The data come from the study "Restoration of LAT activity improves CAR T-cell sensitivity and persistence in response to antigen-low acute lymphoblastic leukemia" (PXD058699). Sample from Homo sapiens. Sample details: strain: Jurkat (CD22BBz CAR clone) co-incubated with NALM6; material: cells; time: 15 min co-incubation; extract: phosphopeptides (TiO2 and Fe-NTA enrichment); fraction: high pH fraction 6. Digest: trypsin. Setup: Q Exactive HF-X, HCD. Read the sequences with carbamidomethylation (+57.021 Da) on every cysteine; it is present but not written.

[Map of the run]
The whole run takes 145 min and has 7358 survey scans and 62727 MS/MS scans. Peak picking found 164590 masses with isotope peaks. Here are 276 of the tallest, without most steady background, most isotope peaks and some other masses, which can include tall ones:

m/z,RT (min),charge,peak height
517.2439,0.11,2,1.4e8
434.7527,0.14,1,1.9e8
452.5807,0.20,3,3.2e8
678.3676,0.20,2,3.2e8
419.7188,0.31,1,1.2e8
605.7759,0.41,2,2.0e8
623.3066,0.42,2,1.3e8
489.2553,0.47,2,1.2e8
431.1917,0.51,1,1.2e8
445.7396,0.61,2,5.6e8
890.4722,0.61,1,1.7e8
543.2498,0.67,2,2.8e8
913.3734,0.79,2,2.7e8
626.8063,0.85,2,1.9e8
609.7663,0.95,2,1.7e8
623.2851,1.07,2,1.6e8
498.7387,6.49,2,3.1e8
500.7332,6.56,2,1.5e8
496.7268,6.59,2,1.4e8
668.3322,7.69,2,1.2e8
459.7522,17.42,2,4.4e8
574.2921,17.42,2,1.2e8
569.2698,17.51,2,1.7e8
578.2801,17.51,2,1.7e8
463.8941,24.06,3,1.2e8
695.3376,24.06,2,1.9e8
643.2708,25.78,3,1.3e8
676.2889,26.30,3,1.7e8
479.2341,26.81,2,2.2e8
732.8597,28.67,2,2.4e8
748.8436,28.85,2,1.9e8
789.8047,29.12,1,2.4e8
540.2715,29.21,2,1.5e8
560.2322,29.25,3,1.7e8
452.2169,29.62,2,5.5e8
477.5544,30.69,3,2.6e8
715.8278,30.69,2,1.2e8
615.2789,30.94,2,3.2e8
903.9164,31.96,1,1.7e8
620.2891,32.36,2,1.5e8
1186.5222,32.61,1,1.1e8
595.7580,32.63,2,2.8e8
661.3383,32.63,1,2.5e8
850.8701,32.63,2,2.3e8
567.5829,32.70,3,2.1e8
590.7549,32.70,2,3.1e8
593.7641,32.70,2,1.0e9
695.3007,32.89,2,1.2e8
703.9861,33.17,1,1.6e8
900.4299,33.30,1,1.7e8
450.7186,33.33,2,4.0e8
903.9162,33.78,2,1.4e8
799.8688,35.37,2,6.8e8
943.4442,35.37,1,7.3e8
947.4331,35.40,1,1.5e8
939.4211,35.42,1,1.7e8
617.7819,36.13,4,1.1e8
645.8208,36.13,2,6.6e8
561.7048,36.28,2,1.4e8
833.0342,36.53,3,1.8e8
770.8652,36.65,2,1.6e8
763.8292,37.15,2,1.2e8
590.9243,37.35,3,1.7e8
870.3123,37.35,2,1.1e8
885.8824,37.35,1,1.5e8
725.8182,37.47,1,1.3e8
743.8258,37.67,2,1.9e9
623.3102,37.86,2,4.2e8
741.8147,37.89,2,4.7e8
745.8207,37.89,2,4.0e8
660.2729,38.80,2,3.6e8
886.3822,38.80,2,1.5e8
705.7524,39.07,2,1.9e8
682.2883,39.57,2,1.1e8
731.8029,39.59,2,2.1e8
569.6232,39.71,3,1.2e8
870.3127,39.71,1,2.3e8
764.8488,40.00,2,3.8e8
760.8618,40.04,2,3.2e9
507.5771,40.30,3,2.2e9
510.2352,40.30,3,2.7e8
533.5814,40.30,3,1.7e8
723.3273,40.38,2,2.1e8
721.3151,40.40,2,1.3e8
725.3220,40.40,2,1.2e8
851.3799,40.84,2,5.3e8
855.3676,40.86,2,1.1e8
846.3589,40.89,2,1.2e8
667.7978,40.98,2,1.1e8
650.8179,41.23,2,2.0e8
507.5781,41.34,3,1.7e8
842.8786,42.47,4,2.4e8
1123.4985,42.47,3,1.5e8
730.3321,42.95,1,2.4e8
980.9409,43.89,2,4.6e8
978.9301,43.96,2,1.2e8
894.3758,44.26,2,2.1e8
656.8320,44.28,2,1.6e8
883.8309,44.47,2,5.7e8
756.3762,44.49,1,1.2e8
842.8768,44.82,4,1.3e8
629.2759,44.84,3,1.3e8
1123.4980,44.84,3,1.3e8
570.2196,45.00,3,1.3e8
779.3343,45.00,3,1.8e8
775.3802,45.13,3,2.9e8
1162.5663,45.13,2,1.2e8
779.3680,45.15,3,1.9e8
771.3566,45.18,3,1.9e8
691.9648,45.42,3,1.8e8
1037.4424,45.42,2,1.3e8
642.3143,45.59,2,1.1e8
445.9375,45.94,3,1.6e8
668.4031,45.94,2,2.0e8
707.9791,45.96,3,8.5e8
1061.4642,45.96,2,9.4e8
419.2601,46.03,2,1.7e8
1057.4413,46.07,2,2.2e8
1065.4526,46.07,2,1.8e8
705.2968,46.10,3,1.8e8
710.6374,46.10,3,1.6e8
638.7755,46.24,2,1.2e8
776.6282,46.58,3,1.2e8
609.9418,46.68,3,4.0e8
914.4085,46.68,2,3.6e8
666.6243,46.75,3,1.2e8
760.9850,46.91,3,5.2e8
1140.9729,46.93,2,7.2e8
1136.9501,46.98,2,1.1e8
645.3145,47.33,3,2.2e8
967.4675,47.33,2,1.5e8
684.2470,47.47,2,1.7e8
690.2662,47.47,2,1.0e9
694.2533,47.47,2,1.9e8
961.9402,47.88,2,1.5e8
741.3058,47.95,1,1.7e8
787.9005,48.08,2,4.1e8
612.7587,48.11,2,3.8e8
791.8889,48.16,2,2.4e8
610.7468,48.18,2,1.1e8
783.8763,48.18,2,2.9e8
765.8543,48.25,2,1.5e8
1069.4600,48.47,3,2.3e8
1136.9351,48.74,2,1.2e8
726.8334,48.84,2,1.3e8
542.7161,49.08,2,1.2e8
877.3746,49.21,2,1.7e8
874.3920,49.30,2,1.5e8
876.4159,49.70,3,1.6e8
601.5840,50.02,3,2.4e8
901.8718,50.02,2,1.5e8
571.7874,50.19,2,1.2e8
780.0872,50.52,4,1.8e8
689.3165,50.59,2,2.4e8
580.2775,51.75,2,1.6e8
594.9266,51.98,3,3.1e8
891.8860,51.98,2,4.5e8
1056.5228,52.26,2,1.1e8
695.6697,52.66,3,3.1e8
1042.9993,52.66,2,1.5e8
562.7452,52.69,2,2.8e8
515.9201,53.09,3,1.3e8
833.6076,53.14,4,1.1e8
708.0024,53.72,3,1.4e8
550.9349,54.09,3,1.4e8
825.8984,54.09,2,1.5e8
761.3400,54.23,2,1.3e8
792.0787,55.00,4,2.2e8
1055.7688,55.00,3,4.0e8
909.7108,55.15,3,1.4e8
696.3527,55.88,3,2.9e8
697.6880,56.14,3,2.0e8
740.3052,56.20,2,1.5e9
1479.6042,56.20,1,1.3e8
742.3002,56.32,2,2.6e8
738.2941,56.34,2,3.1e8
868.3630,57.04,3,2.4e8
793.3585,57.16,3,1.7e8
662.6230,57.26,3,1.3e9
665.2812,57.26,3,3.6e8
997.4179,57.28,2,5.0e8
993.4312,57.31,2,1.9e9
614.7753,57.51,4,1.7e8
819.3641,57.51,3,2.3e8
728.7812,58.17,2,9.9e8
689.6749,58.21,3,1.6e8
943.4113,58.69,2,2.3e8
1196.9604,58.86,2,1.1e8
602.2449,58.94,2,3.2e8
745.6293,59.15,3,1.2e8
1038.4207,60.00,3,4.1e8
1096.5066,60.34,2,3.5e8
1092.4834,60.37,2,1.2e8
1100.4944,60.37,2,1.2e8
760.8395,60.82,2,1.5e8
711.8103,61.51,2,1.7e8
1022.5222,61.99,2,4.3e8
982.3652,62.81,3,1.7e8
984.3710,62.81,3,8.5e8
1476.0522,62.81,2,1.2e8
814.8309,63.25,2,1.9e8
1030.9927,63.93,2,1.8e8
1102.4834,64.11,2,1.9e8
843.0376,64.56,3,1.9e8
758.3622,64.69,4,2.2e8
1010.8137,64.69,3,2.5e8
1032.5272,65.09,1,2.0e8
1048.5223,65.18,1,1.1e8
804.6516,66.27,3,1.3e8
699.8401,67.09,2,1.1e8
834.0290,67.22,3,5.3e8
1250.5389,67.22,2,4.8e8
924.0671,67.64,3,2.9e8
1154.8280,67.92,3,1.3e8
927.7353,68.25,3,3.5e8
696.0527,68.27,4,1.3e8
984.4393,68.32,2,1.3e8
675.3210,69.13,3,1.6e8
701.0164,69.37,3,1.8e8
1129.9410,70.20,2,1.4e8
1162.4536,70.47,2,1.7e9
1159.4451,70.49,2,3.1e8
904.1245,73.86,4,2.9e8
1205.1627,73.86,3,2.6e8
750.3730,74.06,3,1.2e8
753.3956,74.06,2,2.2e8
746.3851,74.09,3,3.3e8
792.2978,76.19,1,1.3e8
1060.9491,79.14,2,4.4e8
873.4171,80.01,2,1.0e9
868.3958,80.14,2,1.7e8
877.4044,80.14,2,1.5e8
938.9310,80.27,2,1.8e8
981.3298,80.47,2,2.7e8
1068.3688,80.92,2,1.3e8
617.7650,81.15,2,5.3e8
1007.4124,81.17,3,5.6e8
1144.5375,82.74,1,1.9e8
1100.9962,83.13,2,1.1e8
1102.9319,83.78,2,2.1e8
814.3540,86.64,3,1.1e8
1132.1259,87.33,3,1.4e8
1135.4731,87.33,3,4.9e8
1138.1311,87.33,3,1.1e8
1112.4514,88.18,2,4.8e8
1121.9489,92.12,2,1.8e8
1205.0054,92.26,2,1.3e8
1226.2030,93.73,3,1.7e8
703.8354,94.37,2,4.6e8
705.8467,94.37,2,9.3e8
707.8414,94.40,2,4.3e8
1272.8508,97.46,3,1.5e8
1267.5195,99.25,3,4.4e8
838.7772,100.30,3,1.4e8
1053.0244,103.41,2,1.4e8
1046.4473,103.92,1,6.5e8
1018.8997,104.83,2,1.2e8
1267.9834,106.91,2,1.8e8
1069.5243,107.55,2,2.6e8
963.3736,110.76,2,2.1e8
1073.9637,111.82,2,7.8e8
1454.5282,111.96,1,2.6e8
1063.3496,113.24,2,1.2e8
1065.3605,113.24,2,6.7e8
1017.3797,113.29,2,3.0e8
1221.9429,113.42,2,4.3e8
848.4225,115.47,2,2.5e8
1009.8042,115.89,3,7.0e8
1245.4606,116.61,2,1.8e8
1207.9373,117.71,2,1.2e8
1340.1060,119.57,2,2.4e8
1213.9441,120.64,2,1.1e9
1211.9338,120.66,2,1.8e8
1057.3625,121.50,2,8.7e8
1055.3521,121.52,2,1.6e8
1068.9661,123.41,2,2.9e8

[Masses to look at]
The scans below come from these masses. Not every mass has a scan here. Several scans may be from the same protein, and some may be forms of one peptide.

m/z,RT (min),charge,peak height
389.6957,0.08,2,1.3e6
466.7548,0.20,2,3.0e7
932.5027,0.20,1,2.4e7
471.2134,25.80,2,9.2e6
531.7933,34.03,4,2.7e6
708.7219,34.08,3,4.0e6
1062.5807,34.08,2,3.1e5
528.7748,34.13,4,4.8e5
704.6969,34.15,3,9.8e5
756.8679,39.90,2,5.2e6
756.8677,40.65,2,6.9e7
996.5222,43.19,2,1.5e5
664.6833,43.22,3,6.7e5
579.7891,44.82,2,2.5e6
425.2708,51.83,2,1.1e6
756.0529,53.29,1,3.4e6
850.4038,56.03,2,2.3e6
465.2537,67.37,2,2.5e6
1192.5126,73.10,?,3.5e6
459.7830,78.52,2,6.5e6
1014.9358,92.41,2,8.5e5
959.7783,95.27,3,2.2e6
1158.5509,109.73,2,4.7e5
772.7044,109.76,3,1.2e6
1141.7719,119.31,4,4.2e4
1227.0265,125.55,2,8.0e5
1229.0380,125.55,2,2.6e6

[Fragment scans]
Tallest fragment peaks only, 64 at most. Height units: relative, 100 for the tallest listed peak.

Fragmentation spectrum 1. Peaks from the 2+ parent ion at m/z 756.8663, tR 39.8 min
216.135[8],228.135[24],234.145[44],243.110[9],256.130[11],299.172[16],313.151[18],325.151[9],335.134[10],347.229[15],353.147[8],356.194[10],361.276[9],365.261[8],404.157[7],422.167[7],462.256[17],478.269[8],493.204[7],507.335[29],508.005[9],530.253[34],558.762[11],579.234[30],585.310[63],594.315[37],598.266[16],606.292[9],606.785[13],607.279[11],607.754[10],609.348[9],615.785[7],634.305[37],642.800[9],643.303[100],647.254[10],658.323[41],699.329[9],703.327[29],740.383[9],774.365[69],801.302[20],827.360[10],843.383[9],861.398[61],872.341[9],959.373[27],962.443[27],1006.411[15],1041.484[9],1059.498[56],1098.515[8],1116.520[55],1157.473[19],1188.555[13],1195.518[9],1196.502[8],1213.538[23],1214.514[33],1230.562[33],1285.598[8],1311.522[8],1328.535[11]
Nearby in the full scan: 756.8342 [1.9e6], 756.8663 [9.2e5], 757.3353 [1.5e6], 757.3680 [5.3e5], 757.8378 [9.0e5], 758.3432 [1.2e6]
Putative peptide: INPPSSGGTSSS(+79.97)PIK(+4.03) (very low); or INPPSSGGTS(+79.97)SSPIK(+4.03) (very low); or INPPSS(+79.97)GGTSSSPIK(+4.03) (very low); or INPPSSGGTSS(+79.97)SPIK(+4.03) (very low)
From: POU domain, class 2, transcription factor 1 (POU2F1, P14859), if the peptide is right
Assigned peaks for the first candidate: y13²⁺ 643.303; y13-H3PO4²⁺ 594.315; y13-H2O²⁺ 634.305; b2 228.135; y12 1188.555; y3 361.276; y8-NH3 843.383; y13 1285.598

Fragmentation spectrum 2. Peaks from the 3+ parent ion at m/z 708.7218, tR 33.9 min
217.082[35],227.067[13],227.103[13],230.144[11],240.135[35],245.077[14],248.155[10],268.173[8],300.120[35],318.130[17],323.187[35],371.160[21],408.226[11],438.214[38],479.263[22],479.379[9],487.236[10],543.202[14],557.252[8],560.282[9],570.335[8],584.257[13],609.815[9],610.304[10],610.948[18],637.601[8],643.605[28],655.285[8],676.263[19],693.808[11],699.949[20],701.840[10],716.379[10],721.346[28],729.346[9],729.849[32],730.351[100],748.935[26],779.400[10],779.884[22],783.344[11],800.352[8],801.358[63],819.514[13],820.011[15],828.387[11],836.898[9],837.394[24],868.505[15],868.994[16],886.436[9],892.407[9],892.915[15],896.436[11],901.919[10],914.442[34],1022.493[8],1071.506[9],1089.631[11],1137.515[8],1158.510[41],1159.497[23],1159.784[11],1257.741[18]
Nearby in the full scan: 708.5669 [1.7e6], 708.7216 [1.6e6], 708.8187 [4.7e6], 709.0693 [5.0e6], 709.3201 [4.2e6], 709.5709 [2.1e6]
Putative peptide: SETAPAAPAAPAPAEK(+4.03)T(+79.97)PVK(+4.03)K(+4.03) (high)
From: Histone H1.4 (H1-4, P10412)
Assigned peaks: b3-H2O 300.120; b2 217.082; y14²⁺ 748.935; b4-H2O 371.160; y14-H3PO4²⁺ 699.949; y11 1257.741; b3 318.130; y17²⁺ 868.505; y17-H3PO4²⁺+i 820.011; y17-H3PO4²⁺ 819.514; y9 1089.631; y4 479.379; b6 557.252

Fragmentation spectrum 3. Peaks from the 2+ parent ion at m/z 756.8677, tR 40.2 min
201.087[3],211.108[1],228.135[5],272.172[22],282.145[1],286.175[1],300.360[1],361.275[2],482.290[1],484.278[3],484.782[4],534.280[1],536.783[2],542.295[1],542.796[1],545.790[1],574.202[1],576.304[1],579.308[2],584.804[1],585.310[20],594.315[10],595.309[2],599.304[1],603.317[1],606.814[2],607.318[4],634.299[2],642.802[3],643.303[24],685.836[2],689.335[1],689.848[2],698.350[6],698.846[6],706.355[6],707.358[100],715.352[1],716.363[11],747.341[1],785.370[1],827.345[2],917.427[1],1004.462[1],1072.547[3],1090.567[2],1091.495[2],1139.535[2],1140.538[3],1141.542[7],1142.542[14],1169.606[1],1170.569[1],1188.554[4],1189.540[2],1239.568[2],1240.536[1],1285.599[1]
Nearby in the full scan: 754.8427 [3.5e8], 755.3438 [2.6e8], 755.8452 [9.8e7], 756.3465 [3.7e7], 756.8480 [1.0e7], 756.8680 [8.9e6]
Putative peptide: INPPSSGGTSSS(+79.97)PIK(+4.03) (low); or INPPSSGGTSS(+79.97)SPIK(+4.03) (very low); or INPPSSGGTS(+79.97)SSPIK(+4.03) (very low); or INPPSSGGT(+79.97)SSSPIK(+4.03) (very low)
From: POU domain, class 2, transcription factor 1 (POU2F1, P14859)
Assigned peaks for the first candidate: y13²⁺ 643.303; y13-H3PO4²⁺ 594.315; b2 228.135; y12 1188.554; y3 361.275; y11 1091.495; y13-H2O²⁺ 634.299; y12-H3PO4 1090.567; y10 1004.462; y13 1285.599; y7-H2O 785.370; y9 917.427; y12-H3PO4²⁺ 545.790; b2-NH3 211.108

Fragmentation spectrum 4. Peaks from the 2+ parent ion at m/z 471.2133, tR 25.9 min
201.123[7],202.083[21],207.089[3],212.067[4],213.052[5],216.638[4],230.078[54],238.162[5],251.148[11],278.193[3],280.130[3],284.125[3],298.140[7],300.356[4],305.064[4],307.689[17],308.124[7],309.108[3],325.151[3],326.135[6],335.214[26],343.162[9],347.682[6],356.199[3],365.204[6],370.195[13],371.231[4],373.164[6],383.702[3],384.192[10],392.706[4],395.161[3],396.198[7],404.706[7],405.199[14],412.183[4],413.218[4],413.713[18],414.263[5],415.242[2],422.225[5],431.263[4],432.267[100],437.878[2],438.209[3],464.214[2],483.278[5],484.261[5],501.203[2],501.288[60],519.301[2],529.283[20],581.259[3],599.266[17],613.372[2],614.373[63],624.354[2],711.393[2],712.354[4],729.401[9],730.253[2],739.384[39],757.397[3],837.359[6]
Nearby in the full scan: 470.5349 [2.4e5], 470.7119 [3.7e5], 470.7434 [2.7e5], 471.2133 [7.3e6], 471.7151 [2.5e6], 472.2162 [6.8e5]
Putative peptide: NDIS(+79.97)PPGR(+6.02) (very high)
From: DNA excision repair protein ERCC-6-like (ERCC6L, Q2NKX8)
Assigned peaks: y4 432.267; y6-H3PO4 614.373; y5-H3PO4 501.288; b2 230.078; y3 335.214; a2 202.083; y6-H3PO4²⁺ 307.689; y5 599.266; y5-H3PO4²⁺ 251.148; y7-H3PO4 729.401; b3 343.162; y7-H3PO4²⁺ 365.204; b3-NH3 326.135; parent-H3PO4²⁺ 422.225; b2-NH3 213.052; y2 238.162; b4-H3PO4 412.183; b2-H2O 212.067; y4²⁺ 216.638; y6 712.354; y5-H2O 581.259; b3-H2O 325.151; y4-NH3 415.242

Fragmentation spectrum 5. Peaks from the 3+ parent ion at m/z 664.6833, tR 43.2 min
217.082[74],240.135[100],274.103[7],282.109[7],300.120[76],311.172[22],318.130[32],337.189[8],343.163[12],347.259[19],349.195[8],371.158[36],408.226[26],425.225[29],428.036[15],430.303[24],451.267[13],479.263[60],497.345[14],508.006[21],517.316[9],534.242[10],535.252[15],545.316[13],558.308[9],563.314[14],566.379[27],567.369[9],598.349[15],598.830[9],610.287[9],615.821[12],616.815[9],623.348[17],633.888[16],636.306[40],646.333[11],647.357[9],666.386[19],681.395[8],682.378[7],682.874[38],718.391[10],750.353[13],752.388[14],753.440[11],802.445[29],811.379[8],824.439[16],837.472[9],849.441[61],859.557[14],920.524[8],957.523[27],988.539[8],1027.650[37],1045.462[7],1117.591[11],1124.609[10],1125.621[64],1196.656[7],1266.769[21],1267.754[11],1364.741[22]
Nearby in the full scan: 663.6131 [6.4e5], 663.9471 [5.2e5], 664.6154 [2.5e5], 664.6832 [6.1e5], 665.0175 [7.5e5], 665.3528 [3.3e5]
Against scan 2, the neutral mass is about 132.12 Da lighter. Recurring here: scan 2's b2 and b3. Moved by the same mass, divided by the ion's charge: scan 2's y4 to 347.259 (y3 here), y9 to 957.523 (y8 here), y11 to 1125.621 (y10 here), y14²⁺ to 682.874 (y13²⁺ here), y17²⁺ to 802.445 (y16²⁺ here).
Putative peptide: SETAPAAPAAPAPAEK(+4.03)T(+79.97)PVK(+4.03) (very high)
From: Histone H1.4 (H1-4, P10412)
Assigned peaks: internal APA 240.135; b3-H2O 300.120; b2 217.082; y10 1125.621; y8²⁺ 479.263; y13²⁺ 682.874; y10-H3PO4 1027.650; b4-H2O 371.158; b3 318.130; y16²⁺ 802.445; y8 957.523; internal PAAPA 408.226; y4-H3PO4 430.303; y13 1364.741; internal APAA 311.172; y13-H3PO4 1266.769; y3 347.259; y13-H3PO4²⁺ 633.888; internal PAPAEK(+4.03) 598.349; y8-H3PO4 859.557; y10²⁺ 563.314; y16-H3PO4²⁺ 753.440; y14²⁺ 718.391; y11²⁺ 598.830; b7-H2O 610.287; internal PAAP 337.189; y11 1196.656

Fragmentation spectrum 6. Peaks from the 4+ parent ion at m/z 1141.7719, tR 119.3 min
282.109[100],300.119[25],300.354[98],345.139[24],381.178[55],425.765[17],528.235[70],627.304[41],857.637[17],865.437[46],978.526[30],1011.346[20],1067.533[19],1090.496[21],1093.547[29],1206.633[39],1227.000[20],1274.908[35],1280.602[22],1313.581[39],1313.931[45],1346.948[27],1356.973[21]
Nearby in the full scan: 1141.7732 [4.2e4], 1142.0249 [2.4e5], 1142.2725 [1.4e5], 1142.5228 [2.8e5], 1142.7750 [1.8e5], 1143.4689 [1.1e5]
Putative peptide: DPSVEVTQDLIDES(+79.97)EEER(+6.02)FEEMPETSHLIDLPTCELNK(+4.03) (very low); or DPSVEVTQDLIDESEEER(+6.02)FEEMPETS(+79.97)HLIDLPTCELNK(+4.03) (very low); or DPSVEVTQDLIDESEEER(+6.02)FEEMPET(+79.97)SHLIDLPTCELNK(+4.03) (very low)
From: Serine/threonine-protein phosphatase 4 regulatory subunit 3B (PPP4R3B, Q5MIZ7), if the peptide is right
Assigned peaks for the first candidate: b3-H2O 282.109; b5 528.235; b4-H2O 381.178; y7 865.437; b6 627.304; y10 1206.633; y8 978.526; y9 1093.547; b3 300.119; internal TQD 345.139

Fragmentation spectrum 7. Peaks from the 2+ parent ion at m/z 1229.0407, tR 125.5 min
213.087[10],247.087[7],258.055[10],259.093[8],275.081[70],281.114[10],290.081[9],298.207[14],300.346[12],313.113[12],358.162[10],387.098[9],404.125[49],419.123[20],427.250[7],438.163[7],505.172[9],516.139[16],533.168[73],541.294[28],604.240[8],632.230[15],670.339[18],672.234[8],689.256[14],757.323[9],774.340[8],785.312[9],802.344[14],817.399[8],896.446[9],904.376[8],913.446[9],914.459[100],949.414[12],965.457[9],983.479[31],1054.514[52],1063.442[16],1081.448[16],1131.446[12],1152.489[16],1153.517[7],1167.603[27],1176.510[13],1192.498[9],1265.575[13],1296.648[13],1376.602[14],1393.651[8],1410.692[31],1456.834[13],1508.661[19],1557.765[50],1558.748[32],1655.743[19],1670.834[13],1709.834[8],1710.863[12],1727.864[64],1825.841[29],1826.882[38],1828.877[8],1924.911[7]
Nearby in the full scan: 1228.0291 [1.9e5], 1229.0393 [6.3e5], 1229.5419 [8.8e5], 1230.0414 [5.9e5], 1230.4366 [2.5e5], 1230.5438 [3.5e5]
Putative peptide: NCEEVGLFNELAS(+79.97)PFENEFK(+4.03) (very high)
From: Cyclic AMP-dependent transcription factor ATF-2 (ATF2, P15336)
Assigned peaks: y7 914.459; b4 533.168; b2 275.081; y15-H3PO4 1727.864; y9-H3PO4 1054.514; y13-H3PO4 1557.765; b3 404.125; y12-H3PO4 1410.692; y8-H3PO4 983.479; y15 1825.841; y4 541.294; y10-H3PO4 1167.603; internal CEE 419.123; y12 1508.661; y13 1655.743; y5 670.339; y8 1081.448; b4-NH3 516.139; y9 1152.489; b9 1063.442; b5 632.230; y2 298.207; b6 689.256; b12 1376.602; b7 802.344; y14-H3PO4 1670.834; y11-H3PO4 1296.648; y10 1265.575; b8 949.414; b2-NH3 258.055; internal EEV 358.162; internal CE 290.081; b10 1192.498; y7-H2O 896.446; b3-NH3 387.098; a4 505.172; b7-NH3 785.312; internal EE 259.093; a5 604.240; b6-NH3 672.234; y6 817.399; a2 247.087; y16 1924.911; y3 427.250

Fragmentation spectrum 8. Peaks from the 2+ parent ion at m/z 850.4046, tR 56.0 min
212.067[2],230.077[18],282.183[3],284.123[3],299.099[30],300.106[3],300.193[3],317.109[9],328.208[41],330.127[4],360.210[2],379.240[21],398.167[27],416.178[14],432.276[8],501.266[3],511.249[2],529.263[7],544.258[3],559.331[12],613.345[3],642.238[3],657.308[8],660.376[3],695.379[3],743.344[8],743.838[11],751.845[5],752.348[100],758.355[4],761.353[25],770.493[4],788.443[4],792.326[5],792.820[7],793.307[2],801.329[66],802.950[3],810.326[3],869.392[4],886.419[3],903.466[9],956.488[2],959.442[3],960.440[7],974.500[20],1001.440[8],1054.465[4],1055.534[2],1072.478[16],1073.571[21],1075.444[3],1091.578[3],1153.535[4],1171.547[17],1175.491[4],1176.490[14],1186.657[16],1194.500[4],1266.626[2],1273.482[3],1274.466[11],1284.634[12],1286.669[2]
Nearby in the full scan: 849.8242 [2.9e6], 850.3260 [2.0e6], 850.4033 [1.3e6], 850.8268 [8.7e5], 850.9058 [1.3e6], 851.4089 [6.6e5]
Putative peptide: NDSVIVADQTPT(+79.97)PTR(+6.02) (very high)
From: Cyclic AMP-dependent transcription factor ATF-2 (ATF2, P15336)
Assigned peaks: b3-H2O 299.099; b4-H2O 398.167; y10-H3PO4 1073.571; y3 379.240; y9-H3PO4 974.500; b2 230.077; y10 1171.547; y9 1072.478; y11-H3PO4 1186.657; b4 416.178; y5-H3PO4 559.331; y11 1284.634; b3 317.109; y8-H3PO4 903.466; y5 657.308; y8 1001.440; b5 529.263; y7-H3PO4 788.443; y9-H2O 1054.465; y6 758.355; y7-NH3 869.392; y10-H2O 1153.535; y6-H3PO4 660.376; internal SVI 300.193; y7 886.419; internal SVI-H2O 282.183; a5 501.266; y11-H2O 1266.626; b5-H2O 511.249; b2-H2O 212.067

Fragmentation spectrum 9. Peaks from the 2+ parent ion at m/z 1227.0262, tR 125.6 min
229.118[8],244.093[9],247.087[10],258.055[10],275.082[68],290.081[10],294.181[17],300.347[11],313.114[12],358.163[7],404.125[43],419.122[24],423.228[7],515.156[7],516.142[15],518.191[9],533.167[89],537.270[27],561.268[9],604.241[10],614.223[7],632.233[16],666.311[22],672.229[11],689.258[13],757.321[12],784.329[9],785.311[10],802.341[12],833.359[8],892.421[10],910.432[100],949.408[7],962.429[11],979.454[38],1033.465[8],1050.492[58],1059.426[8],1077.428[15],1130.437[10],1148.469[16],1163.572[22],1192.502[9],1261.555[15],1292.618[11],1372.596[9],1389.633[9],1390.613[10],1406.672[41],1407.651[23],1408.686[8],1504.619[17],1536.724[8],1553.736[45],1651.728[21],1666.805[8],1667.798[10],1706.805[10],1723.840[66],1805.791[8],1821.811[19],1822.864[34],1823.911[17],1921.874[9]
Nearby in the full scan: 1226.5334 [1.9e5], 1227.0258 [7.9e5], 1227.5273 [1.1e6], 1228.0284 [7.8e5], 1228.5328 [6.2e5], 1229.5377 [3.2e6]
Relative to scan 7, the neutral mass is about 4.03 Da lighter. The peaks in common include scan 7's b2, b3, b4, b5, b6, b7, b8 and b10. Shifted by that mass: scan 7's y2 to 294.181, y3 to 423.228, y4 to 537.270, y5 to 666.311, y7 to 910.432.
Putative peptide: NCEEVGLFNELAS(+79.97)PFENEFK (very high)
From: Cyclic AMP-dependent transcription factor ATF-2 (ATF2, P15336)
Assigned peaks: y7 910.432; b4 533.167; b2 275.082; y15-H3PO4 1723.840; y9-H3PO4 1050.492; y13-H3PO4 1553.736; b3 404.125; y12-H3PO4 1406.672; y8-H3PO4 979.454; y4 537.270; internal CEE 419.122; y5 666.311; y10-H3PO4 1163.572; y13 1651.728; y15 1821.811; y2 294.181; b5 632.233; y9 1148.469; y8 1077.428; y10 1261.555; b4-NH3 516.142; b6 689.258; b7 802.341; y11-H3PO4 1292.618; b6-NH3 672.229; internal CE 290.081; y11 1390.613; b7-NH3 785.311; b2-NH3 258.055; y7-H2O 892.421; a5 604.241; y14-H3PO4+i 1667.798; a2 247.087; b10 1192.502; internal CEEV 518.191; y11-H2O 1372.596; internal NE 244.093; b7-H2O 784.329; y8-H2O 1059.426; y14-H3PO4 1666.805; internal EV 229.118; y3 423.228; internal EEV 358.163; b5-H2O 614.223; b8 949.408; b4-H2O 515.156

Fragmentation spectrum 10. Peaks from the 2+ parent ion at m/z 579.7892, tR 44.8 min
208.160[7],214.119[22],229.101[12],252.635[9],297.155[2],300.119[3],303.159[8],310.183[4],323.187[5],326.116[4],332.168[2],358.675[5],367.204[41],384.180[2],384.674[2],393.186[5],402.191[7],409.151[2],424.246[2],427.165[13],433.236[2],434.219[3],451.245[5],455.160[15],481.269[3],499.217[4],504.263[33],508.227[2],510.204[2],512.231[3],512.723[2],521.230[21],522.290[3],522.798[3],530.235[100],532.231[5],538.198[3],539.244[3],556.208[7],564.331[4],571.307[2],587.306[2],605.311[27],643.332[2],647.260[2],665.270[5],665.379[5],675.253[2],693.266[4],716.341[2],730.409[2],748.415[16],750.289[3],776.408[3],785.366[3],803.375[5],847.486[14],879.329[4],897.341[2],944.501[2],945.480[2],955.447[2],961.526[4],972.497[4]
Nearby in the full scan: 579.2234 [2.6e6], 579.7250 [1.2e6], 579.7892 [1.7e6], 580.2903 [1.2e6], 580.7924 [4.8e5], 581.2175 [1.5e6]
Putative peptide: VNVT(+79.97)TLQDGK(+4.03) (very high)
From: DNA excision repair protein ERCC-6-like (ERCC6L, Q2NKX8)
Assigned peaks: b2 214.119; y7-H3PO4 748.415; y8-H3PO4 847.486; y2 208.160; y6 665.379; y3 323.187; y4 451.245; y5 564.331; y9-H3PO4 961.526; y9-H3PO4²⁺ 481.269; y4-NH3 434.219; y8-H3PO4²⁺ 424.246; y4-H2O 433.236

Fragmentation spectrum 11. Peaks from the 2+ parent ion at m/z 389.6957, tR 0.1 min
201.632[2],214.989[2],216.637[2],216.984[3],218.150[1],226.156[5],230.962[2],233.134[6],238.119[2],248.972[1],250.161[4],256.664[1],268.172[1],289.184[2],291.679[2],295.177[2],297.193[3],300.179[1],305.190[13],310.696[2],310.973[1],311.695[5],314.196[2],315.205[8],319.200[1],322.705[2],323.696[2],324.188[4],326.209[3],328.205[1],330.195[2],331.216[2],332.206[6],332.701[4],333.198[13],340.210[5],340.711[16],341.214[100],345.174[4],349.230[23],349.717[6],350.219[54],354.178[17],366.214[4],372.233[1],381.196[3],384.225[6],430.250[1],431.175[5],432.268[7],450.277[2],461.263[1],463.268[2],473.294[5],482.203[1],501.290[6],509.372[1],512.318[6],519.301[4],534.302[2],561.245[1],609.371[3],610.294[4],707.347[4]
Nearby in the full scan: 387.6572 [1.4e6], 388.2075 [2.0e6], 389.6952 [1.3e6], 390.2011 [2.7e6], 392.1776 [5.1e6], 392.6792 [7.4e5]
Putative peptide: APKS(+79.97)PAK (very high)
From: Histone H1.4 (H1-4, P10412)
Assigned peaks: y6²⁺ 354.178; parent-H3PO4²⁺ 340.711; y6-H3PO4²⁺ 305.190; y3 315.205; y5-H3PO4 512.318; y4-H3PO4 384.225; y5 610.294; y6 707.347; b4-H3PO4 366.214; y6-H2O²⁺ 345.174; y6-H3PO4 609.371; b3 297.193; b6-H3PO4 534.302; b5-H3PO4 463.268; y2 218.150; y4 482.203; b5 561.245; y5-H3PO4²⁺ 256.664

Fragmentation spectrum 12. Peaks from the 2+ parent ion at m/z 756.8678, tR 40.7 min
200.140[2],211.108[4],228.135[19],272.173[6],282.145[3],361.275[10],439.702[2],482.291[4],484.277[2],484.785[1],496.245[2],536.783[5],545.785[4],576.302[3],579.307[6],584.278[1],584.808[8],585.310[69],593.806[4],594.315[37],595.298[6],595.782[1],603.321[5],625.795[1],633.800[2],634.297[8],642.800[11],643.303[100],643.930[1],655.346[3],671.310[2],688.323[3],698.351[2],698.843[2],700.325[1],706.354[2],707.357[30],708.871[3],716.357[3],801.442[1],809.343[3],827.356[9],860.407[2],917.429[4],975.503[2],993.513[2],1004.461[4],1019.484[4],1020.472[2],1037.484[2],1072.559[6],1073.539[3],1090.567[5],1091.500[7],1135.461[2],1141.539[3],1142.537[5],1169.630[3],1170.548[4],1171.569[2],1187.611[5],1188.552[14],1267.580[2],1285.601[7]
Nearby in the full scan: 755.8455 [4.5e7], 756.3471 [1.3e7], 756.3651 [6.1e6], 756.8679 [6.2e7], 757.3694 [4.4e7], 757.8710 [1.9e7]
Putative peptide: INPPSSGGTSSS(+79.97)PIK(+4.03) (low); or INPPSSGGTSS(+79.97)SPIK(+4.03) (very low); or INPPSSGGTS(+79.97)SSPIK(+4.03) (very low); or INPPSSGGT(+79.97)SSSPIK(+4.03) (very low)
From: POU domain, class 2, transcription factor 1 (POU2F1, P14859)
Assigned peaks for the first candidate: y13²⁺ 643.303; y13-H3PO4²⁺ 594.315; b2 228.135; y12 1188.552; y3 361.275; y13-H2O²⁺ 634.297; y13 1285.601; y11 1091.500; y12-H3PO4 1090.567; y10 1004.461; y12-H3PO4²⁺ 545.785; b2-NH3 211.108; y9 917.429; internal PPS 282.145; a2 200.140; y11-H3PO4 993.513; y8 860.407; y13-H2O 1267.580; y14²⁺ 700.325

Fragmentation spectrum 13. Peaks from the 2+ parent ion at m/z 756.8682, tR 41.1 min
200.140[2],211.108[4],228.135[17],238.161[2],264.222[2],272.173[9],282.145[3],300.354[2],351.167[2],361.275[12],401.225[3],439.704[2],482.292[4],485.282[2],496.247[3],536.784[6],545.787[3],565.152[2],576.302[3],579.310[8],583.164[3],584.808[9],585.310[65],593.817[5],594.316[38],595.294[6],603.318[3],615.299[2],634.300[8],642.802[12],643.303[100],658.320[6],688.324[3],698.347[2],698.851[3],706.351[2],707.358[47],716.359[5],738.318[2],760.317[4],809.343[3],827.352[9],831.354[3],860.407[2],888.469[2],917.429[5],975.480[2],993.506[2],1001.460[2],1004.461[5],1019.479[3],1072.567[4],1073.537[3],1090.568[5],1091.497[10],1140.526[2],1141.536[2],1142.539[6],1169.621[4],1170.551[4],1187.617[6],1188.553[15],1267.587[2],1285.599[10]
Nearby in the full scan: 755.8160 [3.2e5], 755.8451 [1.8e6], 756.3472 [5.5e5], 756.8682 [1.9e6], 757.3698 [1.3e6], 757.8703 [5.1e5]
Putative peptide: INPPSSGGTSSS(+79.97)PIK(+4.03) (moderate); or INPPSSGGTSS(+79.97)SPIK(+4.03) (very low); or INPPSSGGTS(+79.97)SSPIK(+4.03) (very low)
From: POU domain, class 2, transcription factor 1 (POU2F1, P14859)
Assigned peaks for the first candidate: y13²⁺ 643.303; y13-H3PO4²⁺ 594.316; b2 228.135; y12 1188.553; y3 361.275; y11 1091.497; y13 1285.599; y13-H2O²⁺ 634.300; y13-H3PO4 1187.617; y9 917.429; y10 1004.461; y12-H3PO4 1090.568; b2-NH3 211.108; y12-H3PO4²⁺ 545.787; internal PPS 282.145; a2 200.140; y2 264.222; y8 860.407; y13-H2O 1267.587

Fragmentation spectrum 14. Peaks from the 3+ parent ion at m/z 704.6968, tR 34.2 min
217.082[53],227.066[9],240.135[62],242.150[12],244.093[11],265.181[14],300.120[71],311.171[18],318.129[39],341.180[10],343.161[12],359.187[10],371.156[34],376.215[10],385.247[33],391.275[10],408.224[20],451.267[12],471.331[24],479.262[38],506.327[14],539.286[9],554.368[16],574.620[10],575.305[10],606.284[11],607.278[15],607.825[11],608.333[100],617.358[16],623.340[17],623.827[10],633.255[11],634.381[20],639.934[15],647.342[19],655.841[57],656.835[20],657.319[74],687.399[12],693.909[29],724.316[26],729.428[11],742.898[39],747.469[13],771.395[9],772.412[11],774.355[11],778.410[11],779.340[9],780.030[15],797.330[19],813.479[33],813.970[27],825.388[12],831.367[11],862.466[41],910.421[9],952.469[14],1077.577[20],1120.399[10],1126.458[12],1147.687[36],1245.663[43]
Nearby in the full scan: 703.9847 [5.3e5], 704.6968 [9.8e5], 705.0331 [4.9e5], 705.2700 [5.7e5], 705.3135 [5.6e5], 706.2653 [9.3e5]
Compared with scan 2, this peptide measures about 12.08 Da lighter. The peaks in common include scan 2's b2 and b3. Shifted by that mass, divided by the ion's charge: scan 2's y9 to 1077.577, y11 to 1245.663, y14²⁺ to 742.898, y17²⁺ to 862.466.
Putative peptide: SETAPAAPAAPAPAEKT(+79.97)PVKK (high)
From: Histone H1.4 (H1-4, P10412)
Assigned peaks: b3-H2O 300.120; internal APA 240.135; b2 217.082; y11 1245.663; y17²⁺ 862.466; b3 318.129; y14²⁺ 742.898; internal PAAPAA 479.262; y11-H3PO4 1147.687; b4-H2O 371.156; y17-H3PO4²⁺ 813.479; y14-H3PO4²⁺ 693.909; y4 471.331; y9 1077.577; internal PAAPA 408.224; internal APAA 311.171; y11²⁺ 623.340; y5-H3PO4 554.368; y15²⁺ 778.410; y15-H3PO4²⁺ 729.428; internal TAPA 341.180; y9²⁺ 539.286; b19-H2O²⁺ 910.421

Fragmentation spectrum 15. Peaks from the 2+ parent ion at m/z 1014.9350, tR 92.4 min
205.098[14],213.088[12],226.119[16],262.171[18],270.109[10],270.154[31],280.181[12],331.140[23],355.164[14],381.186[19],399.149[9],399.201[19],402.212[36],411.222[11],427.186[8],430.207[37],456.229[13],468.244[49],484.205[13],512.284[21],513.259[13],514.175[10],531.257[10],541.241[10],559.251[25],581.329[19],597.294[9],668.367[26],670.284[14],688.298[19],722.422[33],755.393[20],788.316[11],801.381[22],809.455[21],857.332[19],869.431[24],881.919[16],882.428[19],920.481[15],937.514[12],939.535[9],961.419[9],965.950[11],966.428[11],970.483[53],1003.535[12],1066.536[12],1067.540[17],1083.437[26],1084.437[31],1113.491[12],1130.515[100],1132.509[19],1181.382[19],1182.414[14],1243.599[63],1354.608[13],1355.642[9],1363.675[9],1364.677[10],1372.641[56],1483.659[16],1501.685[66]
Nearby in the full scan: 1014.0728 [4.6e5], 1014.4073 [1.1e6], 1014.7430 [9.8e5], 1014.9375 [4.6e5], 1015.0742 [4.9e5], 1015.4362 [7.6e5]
Putative peptide: GFGS(+79.97)VEELCTNSSLGMEK(+4.03) (very high)
From: DNA excision repair protein ERCC-6-like (ERCC6L, Q2NKX8)
Assigned peaks: y10 1130.515; y13 1501.685; y11 1243.599; y12 1372.641; y9 970.483; y4 468.244; b5-H3PO4 430.207; y6 668.367; b6-H3PO4 559.251; y8 869.431; b4-H3PO4 331.140; b8-H3PO4 801.381; y7 755.393; y5 581.329; b7-H3PO4 688.298; y2-H2O 262.171; b2 205.098; y2 280.181; y10-NH3 1113.491; parent-H3PO4²⁺ 965.950; y3 411.222; b9-H3PO4 961.419

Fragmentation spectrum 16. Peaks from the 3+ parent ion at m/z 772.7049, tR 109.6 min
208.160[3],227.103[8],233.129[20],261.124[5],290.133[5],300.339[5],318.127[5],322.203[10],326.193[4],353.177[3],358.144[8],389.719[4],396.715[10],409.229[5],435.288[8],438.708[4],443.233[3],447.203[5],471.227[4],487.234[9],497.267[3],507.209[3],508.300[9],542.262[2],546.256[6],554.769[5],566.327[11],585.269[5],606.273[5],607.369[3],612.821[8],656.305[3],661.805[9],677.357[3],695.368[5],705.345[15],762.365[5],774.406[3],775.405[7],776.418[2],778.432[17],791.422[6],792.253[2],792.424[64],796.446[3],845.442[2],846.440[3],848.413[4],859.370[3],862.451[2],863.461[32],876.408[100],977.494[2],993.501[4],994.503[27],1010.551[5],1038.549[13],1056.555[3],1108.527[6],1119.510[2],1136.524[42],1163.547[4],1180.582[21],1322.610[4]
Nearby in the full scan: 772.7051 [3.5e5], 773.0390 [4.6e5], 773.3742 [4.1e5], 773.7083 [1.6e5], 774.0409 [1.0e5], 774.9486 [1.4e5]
Putative peptide: R(+6.02)YT(+79.97)VVGNPYWMAPEMLNGK(+4.03) (very high)
From: LIM domain kinase 2 (LIMK2, P53671)
Assigned peaks: b7 876.408; y7 792.424; b9 1136.524; y8 863.461; y9 994.503; y10 1180.582; internal PY-CO 233.129; b7-H3PO4 778.432; b5 705.345; b9-H3PO4 1038.549; y5 566.327; y7²⁺ 396.715; y3 322.203; b10²⁺ 661.805; b4-H3PO4 508.300; b8²⁺ 487.234; internal PEM 358.144; b10-H3PO4²⁺ 612.821; internal PE 227.103; y4 435.288; a9 1108.527; b6 762.365; b3-H3PO4 409.229; b4 606.273; internal PYW 447.203; internal PEMLN 585.269; y6 695.368; internal PY 261.124; internal WM-CO 290.133; internal WM 318.127; b7²⁺ 438.708; b10 1322.610; b2 326.193; internal PEML 471.227; b7-H3PO4²⁺ 389.719; y10-NH3 1163.547; a7 848.413; y2 208.160; b5²⁺ 353.177; b3 507.209; y8-NH3 846.440; y6-H2O 677.357; b5-H3PO4 607.369; y7-H2O 774.406; y8-H2O 845.442

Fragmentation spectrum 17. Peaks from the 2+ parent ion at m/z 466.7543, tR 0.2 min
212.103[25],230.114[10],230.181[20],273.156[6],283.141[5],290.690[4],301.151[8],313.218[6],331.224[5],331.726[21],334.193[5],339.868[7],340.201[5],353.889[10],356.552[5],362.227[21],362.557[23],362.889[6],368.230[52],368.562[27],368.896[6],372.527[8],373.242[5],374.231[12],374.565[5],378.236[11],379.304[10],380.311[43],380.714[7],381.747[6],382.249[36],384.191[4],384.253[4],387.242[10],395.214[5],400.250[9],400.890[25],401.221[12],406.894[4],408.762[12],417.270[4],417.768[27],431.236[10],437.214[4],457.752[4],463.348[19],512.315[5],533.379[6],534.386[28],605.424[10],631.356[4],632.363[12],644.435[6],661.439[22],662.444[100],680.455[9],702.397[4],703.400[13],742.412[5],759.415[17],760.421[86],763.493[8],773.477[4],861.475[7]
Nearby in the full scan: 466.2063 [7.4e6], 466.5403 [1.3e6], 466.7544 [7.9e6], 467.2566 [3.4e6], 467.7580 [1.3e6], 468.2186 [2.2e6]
Putative peptide: ATGAAT(+79.97)PK(+4.03)K(+4.03) (high)
From: Histone H1.4 (H1-4, P10412)
Assigned peaks: y7-H3PO4 662.444; y7 760.421; y3 380.311; y8-H3PO4²⁺ 382.249; y5-H3PO4 534.386; parent-H3PO4²⁺ 417.768; b3-H2O 212.103; y7-H3PO4²⁺ 331.726; internal PK(+4.03) 230.181; y4-H3PO4 463.348; y6 703.400; y5 632.363; y8²⁺ 431.236; b3 230.114; y6-H3PO4 605.424; y8-H3PO4 763.493; b4 301.151; y8 861.475; y7²⁺ 380.714; a4 273.156; y7-H2O 742.412; b4-H2O 283.141; parent-H2O²⁺ 457.752

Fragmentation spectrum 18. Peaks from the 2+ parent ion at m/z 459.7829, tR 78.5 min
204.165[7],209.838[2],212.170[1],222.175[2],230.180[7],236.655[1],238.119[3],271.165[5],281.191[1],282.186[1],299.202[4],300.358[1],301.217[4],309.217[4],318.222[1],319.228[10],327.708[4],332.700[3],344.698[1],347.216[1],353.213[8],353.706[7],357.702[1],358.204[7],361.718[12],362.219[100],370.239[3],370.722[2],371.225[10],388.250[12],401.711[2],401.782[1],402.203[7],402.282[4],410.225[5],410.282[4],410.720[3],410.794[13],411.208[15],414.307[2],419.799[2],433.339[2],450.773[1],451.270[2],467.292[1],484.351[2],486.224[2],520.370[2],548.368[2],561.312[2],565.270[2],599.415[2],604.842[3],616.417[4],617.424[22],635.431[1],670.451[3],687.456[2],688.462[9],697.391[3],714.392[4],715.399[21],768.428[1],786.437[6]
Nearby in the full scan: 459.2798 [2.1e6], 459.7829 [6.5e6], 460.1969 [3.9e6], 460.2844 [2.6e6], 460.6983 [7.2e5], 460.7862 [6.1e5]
Putative peptide: K(+4.03)APK(+4.03)S(+79.97)PAK(+4.03) (very high)
From: Histone H1.4 (H1-4, P10412)
Assigned peaks: y6-H3PO4 617.424; y6 715.399; parent-H3PO4²⁺ 410.794; y4-H3PO4 388.250; y3 319.228; y7-H3PO4 688.462; y6²⁺ 358.204; b2 204.165; y7 786.437; b3 301.217; y6-H3PO4²⁺ 309.217; b6 697.391; b7-H3PO4 670.451; y4 486.224; y5-H3PO4 520.370; b4 433.339; parent-NH3²⁺ 451.270; b6-H3PO4 599.415; y2 222.175; internal PK(+4.03)S(+79.97)PA 565.270; parent-H2O²⁺ 450.773; b7 768.428

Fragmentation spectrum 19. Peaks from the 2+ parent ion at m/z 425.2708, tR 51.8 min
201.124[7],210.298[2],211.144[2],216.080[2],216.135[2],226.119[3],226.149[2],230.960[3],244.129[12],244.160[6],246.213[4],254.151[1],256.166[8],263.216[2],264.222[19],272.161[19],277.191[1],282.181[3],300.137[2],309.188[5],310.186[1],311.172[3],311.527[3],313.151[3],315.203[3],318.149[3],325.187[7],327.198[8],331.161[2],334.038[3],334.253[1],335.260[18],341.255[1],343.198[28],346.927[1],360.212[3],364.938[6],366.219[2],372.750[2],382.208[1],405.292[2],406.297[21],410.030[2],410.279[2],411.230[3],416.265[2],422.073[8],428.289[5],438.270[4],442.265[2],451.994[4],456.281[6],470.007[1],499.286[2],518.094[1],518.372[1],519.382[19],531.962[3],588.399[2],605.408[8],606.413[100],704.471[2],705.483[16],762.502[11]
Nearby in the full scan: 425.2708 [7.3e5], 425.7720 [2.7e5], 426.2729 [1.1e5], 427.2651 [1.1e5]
Putative peptide: SGVSLAALK(+4.03) (very high)
From: Histone H1.4 (H1-4, P10412) (or a close relative)
Assigned peaks: y6 606.413; internal SLAA 343.198; y4 406.297; y5 519.382; internal SLA 272.161; y2 264.222; y3 335.260; y7 705.483; b3 244.129; y8 762.502; internal LAA 256.166; internal SL 201.124; y2-H2O 246.213; b4-H2O 313.151; b3-H2O 226.119; b4 331.161; y6-H2O 588.399; a3 216.135; y8-H2O²⁺ 372.750; parent-H2O²⁺ 416.265; internal SLA-H2O 254.151

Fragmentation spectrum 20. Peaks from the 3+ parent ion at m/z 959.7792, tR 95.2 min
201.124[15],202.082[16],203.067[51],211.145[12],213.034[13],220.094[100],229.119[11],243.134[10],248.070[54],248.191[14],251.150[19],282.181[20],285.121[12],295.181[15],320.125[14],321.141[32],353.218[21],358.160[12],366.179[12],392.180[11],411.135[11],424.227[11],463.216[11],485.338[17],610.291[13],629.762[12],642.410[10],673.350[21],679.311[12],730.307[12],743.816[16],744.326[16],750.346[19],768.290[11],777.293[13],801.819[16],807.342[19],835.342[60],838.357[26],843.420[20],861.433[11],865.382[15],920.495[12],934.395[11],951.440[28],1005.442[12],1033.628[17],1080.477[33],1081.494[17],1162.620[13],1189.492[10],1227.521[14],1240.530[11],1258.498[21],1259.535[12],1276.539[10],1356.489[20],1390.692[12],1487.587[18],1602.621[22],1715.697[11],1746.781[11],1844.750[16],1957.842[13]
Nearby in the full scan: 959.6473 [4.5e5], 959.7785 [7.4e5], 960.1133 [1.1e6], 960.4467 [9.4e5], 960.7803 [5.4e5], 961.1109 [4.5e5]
Putative peptide: SCYSSLHPTS(+79.97)SSIDLELDK(+4.03)PIAATSN (low); or SCYSSLHPT(+79.97)SSSIDLELDK(+4.03)PIAATSN (very low); or SCYSSLHPTSS(+79.97)SIDLELDK(+4.03)PIAATSN (very low); or SCYSSLHPTSSS(+79.97)IDLELDK(+4.03)PIAATSN (very low)
From: Phosphatidylinositol-3,5-bisphosphate 3-phosphatase MTMR3 (MTMR3, Q13615)
Assigned peaks for the first candidate: y2 220.094; b7 835.342; b2 248.070; y2-NH3 203.067; y3 321.141; b14 1602.621; y7 673.350; internal PIAA 353.218; b12-H2O 1356.489; internal PIA 282.181; internal LH 251.150; a7 807.342; b13 1487.587; y2-H2O 202.082; b14²⁺ 801.819; b16 1844.750; internal SL 201.124; y11 1162.620; b17 1957.842; internal PI 211.145; y9 920.495; internal DLE 358.160; internal ID 229.119; y5 463.216; b15 1715.697; b16-H3PO4 1746.781; y4 392.180; b3 411.135; b11-H3PO4 1189.492; b12-H3PO4 1276.539; internal LE 243.134

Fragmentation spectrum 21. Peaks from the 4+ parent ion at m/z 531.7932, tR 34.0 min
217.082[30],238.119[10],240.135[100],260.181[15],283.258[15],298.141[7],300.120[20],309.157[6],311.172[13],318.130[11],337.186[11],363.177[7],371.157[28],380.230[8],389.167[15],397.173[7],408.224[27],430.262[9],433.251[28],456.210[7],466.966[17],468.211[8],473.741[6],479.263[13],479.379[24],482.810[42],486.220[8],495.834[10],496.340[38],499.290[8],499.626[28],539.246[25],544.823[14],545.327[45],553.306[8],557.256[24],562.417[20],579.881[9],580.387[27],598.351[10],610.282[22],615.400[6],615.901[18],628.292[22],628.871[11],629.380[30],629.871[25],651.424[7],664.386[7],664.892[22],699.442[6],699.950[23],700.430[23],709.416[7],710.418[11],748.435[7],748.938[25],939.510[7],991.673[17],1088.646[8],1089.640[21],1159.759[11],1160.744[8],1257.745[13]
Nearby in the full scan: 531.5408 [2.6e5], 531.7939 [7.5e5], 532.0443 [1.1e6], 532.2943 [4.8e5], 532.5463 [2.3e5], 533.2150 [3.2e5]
The same neutral mass as scan 2, at another charge and at about the same time. Recurring here: scan 2's b2, b3, b6, y4, y9, y11 and y14²⁺.
Putative peptide: SETAPAAPAAPAPAEK(+4.03)T(+79.97)PVK(+4.03)K(+4.03) (very high)
From: Histone H1.4 (H1-4, P10412)
Assigned peaks: internal APA 240.135; y9²⁺ 545.327; y9-H3PO4²⁺ 496.340; b2 217.082; y14³⁺ 499.626; b4-H2O 371.157; internal PAAPA 408.224; y11-H3PO4²⁺ 580.387; b6-H2O 539.246; y14²⁺ 748.938; b6 557.256; y4 479.379; y14-H3PO4²⁺ 699.950; b7-H2O 610.282; b7 628.292; y12²⁺ 664.892; y9 1089.640; b3-H2O 300.120; y5-H3PO4 562.417; y12-H3PO4²⁺ 615.901; y9-H3PO4 991.673; b4 389.167; y2 283.258; internal PAAPAA 479.263; internal APAA 311.172; y11 1257.745; y11-H3PO4 1159.759; b3 318.130; internal PAAP 337.186; internal PAPAEK(+4.03) 598.351; internal PAEK(+4.03) 430.262; b5-H2O 468.211; b5 486.220; y13-H3PO4²⁺ 651.424; internal PAE 298.141

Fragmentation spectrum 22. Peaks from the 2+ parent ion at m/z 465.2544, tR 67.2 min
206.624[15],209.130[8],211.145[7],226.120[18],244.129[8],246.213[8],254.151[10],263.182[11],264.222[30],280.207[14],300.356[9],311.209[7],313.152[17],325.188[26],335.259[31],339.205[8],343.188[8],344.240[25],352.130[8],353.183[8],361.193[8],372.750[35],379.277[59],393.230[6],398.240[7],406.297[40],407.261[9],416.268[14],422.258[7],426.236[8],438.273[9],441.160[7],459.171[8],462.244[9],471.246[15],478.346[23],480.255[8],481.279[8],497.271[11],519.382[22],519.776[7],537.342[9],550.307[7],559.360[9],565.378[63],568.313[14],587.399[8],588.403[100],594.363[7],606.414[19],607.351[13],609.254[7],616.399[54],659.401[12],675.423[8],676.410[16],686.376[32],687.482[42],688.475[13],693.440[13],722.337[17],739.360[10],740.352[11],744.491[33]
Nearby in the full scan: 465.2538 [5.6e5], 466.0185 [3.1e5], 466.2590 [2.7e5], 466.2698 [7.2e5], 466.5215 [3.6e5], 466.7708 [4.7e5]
Compared with scan 19, the neutral mass is about 79.97 Da heavier. The peaks in common include scan 19's b3, y2, y3, y4 and y5. Shifted by that mass: scan 19's y6 to 686.376.
Putative peptide: SGVS(+79.97)LAALK(+4.03) (very high)
From: Histone H1.4 (H1-4, P10412) (or a close relative)
Assigned peaks: y6-H3PO4 588.403; y4 406.297; y8-H3PO4²⁺ 372.750; y8-H3PO4 744.491; y6 686.376; y3 335.259; y2 264.222; y7-H3PO4²⁺ 344.240; y5 519.382; b3-H2O 226.120; b4-H3PO4 313.152; b7-H3PO4 568.313; parent-H3PO4²⁺ 416.268; b6-H3PO4 497.271; internal S(+79.97)LA 352.130; y2-H2O 246.213; b3 244.129; b5-H3PO4 426.236; y7²⁺ 393.230

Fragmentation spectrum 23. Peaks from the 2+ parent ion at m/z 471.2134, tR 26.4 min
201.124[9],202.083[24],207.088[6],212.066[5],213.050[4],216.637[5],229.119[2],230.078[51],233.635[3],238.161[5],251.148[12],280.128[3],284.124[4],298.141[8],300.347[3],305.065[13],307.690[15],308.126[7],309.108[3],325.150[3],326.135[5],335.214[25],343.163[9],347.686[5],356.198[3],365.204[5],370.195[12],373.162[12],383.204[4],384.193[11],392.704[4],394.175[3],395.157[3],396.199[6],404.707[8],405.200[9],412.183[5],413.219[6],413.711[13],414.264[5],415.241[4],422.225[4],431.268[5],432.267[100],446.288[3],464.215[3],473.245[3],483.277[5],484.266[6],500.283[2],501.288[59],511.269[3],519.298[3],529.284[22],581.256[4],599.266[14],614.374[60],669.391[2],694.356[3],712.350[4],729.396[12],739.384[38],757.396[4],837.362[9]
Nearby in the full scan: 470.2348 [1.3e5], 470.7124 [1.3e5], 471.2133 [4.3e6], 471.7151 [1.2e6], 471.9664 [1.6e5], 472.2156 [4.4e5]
Same precursor as scan 4 and at about the same time. Shared peaks include scan 4's b2, b3, y2, y3, y4, y4²⁺, y5 and y6.
Putative peptide: NDIS(+79.97)PPGR(+6.02) (very high)
From: DNA excision repair protein ERCC-6-like (ERCC6L, Q2NKX8)
Assigned peaks: y4 432.267; y6-H3PO4 614.374; y5-H3PO4 501.288; b2 230.078; y3 335.214; a2 202.083; y6-H3PO4²⁺ 307.690; y5 599.266; y5-H3PO4²⁺ 251.148; y7-H3PO4 729.396; b3 343.163; internal DI-CO 201.124; y4²⁺ 216.637; b2-H2O 212.066; b4-H3PO4 412.183; b3-NH3 326.135; y7-H3PO4²⁺ 365.204; y2 238.161; y5-H2O 581.256; b2-NH3 213.050; parent-H3PO4²⁺ 422.225; y4-NH3 415.241; y6 712.350; b3-H2O 325.150; internal DI 229.119

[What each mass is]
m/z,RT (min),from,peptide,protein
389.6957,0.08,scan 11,APKS(+79.97)PAK,H1-4
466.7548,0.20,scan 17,ATGAAT(+79.97)PK(+4.03)K(+4.03),H1-4
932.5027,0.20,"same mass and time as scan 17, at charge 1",ATGAAT(+79.97)PK(+4.03)K(+4.03),H1-4
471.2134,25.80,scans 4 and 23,NDIS(+79.97)PPGR(+6.02),ERCC6L
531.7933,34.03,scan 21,SETAPAAPAAPAPAEK(+4.03)T(+79.97)PVK(+4.03)K(+4.03),H1-4
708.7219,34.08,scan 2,SETAPAAPAAPAPAEK(+4.03)T(+79.97)PVK(+4.03)K(+4.03),H1-4
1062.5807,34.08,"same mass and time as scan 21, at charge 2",SETAPAAPAAPAPAEK(+4.03)T(+79.97)PVK(+4.03)K(+4.03),H1-4
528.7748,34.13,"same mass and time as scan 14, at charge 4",SETAPAAPAAPAPAEKT(+79.97)PVKK,H1-4
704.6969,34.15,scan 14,SETAPAAPAAPAPAEKT(+79.97)PVKK,H1-4
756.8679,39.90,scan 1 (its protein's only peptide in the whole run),INPPSSGGTSSS(+79.97)PIK(+4.03) (only a guess),"POU2F1, if the peptide is right (rests on one peptide)"
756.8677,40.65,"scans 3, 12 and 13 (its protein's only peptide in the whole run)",INPPSSGGTSSS(+79.97)PIK(+4.03) (site uncertain),POU2F1 (rests on one peptide)
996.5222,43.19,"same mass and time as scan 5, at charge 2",SETAPAAPAAPAPAEK(+4.03)T(+79.97)PVK(+4.03),H1-4
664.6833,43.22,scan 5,SETAPAAPAAPAPAEK(+4.03)T(+79.97)PVK(+4.03),H1-4
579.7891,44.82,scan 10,VNVT(+79.97)TLQDGK(+4.03),ERCC6L
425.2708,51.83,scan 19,SGVSLAALK(+4.03),H1-4 (or a close relative)
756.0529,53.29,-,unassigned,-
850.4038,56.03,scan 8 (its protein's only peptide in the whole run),NDSVIVADQTPT(+79.97)PTR(+6.02),ATF2 (rests on one peptide)
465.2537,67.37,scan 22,SGVS(+79.97)LAALK(+4.03),H1-4 (or a close relative)
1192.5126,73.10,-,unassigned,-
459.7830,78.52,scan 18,K(+4.03)APK(+4.03)S(+79.97)PAK(+4.03),H1-4
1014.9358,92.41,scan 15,GFGS(+79.97)VEELCTNSSLGMEK(+4.03),ERCC6L
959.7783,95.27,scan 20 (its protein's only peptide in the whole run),SCYSSLHPTS(+79.97)SSIDLELDK(+4.03)PIAATSN (site uncertain),MTMR3 (rests on one peptide)
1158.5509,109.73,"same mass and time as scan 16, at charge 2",R(+6.02)YT(+79.97)VVGNPYWMAPEMLNGK(+4.03),LIMK2
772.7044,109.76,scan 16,R(+6.02)YT(+79.97)VVGNPYWMAPEMLNGK(+4.03),LIMK2
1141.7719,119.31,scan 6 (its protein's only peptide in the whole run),DPSVEVTQDLIDES(+79.97)EEER(+6.02)FEEMPETSHLIDLPTCELNK(+4.03) (only a guess),"PPP4R3B, if the peptide is right (rests on one peptide)"
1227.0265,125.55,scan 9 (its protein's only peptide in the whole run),NCEEVGLFNELAS(+79.97)PFENEFK,ATF2 (rests on one peptide)
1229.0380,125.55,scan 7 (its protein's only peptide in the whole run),NCEEVGLFNELAS(+79.97)PFENEFK(+4.03),ATF2 (rests on one peptide)

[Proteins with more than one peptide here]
- Scans 2, 5, 11, 14, 17, 18, 19, 21 and 22: 6 peptides of Histone H1.4 (H1-4, P10412). These scans cover residues 2-22, 55-63, 141-149 and 183-190 of its 219 residues. 1 of the peptides could also come from a close relative.
- Scans 4, 10, 15 and 23: 3 peptides of DNA excision repair protein ERCC-6-like (ERCC6L, Q2NKX8). These scans cover residues 794-803, 817-834 and 1066-1073 of its 1250 residues.
- Scans 7, 8 and 9: 2 peptides of Cyclic AMP-dependent transcription factor ATF-2 (ATF2, P15336). These scans cover residues 60-74 and 78-97 of its 505 residues.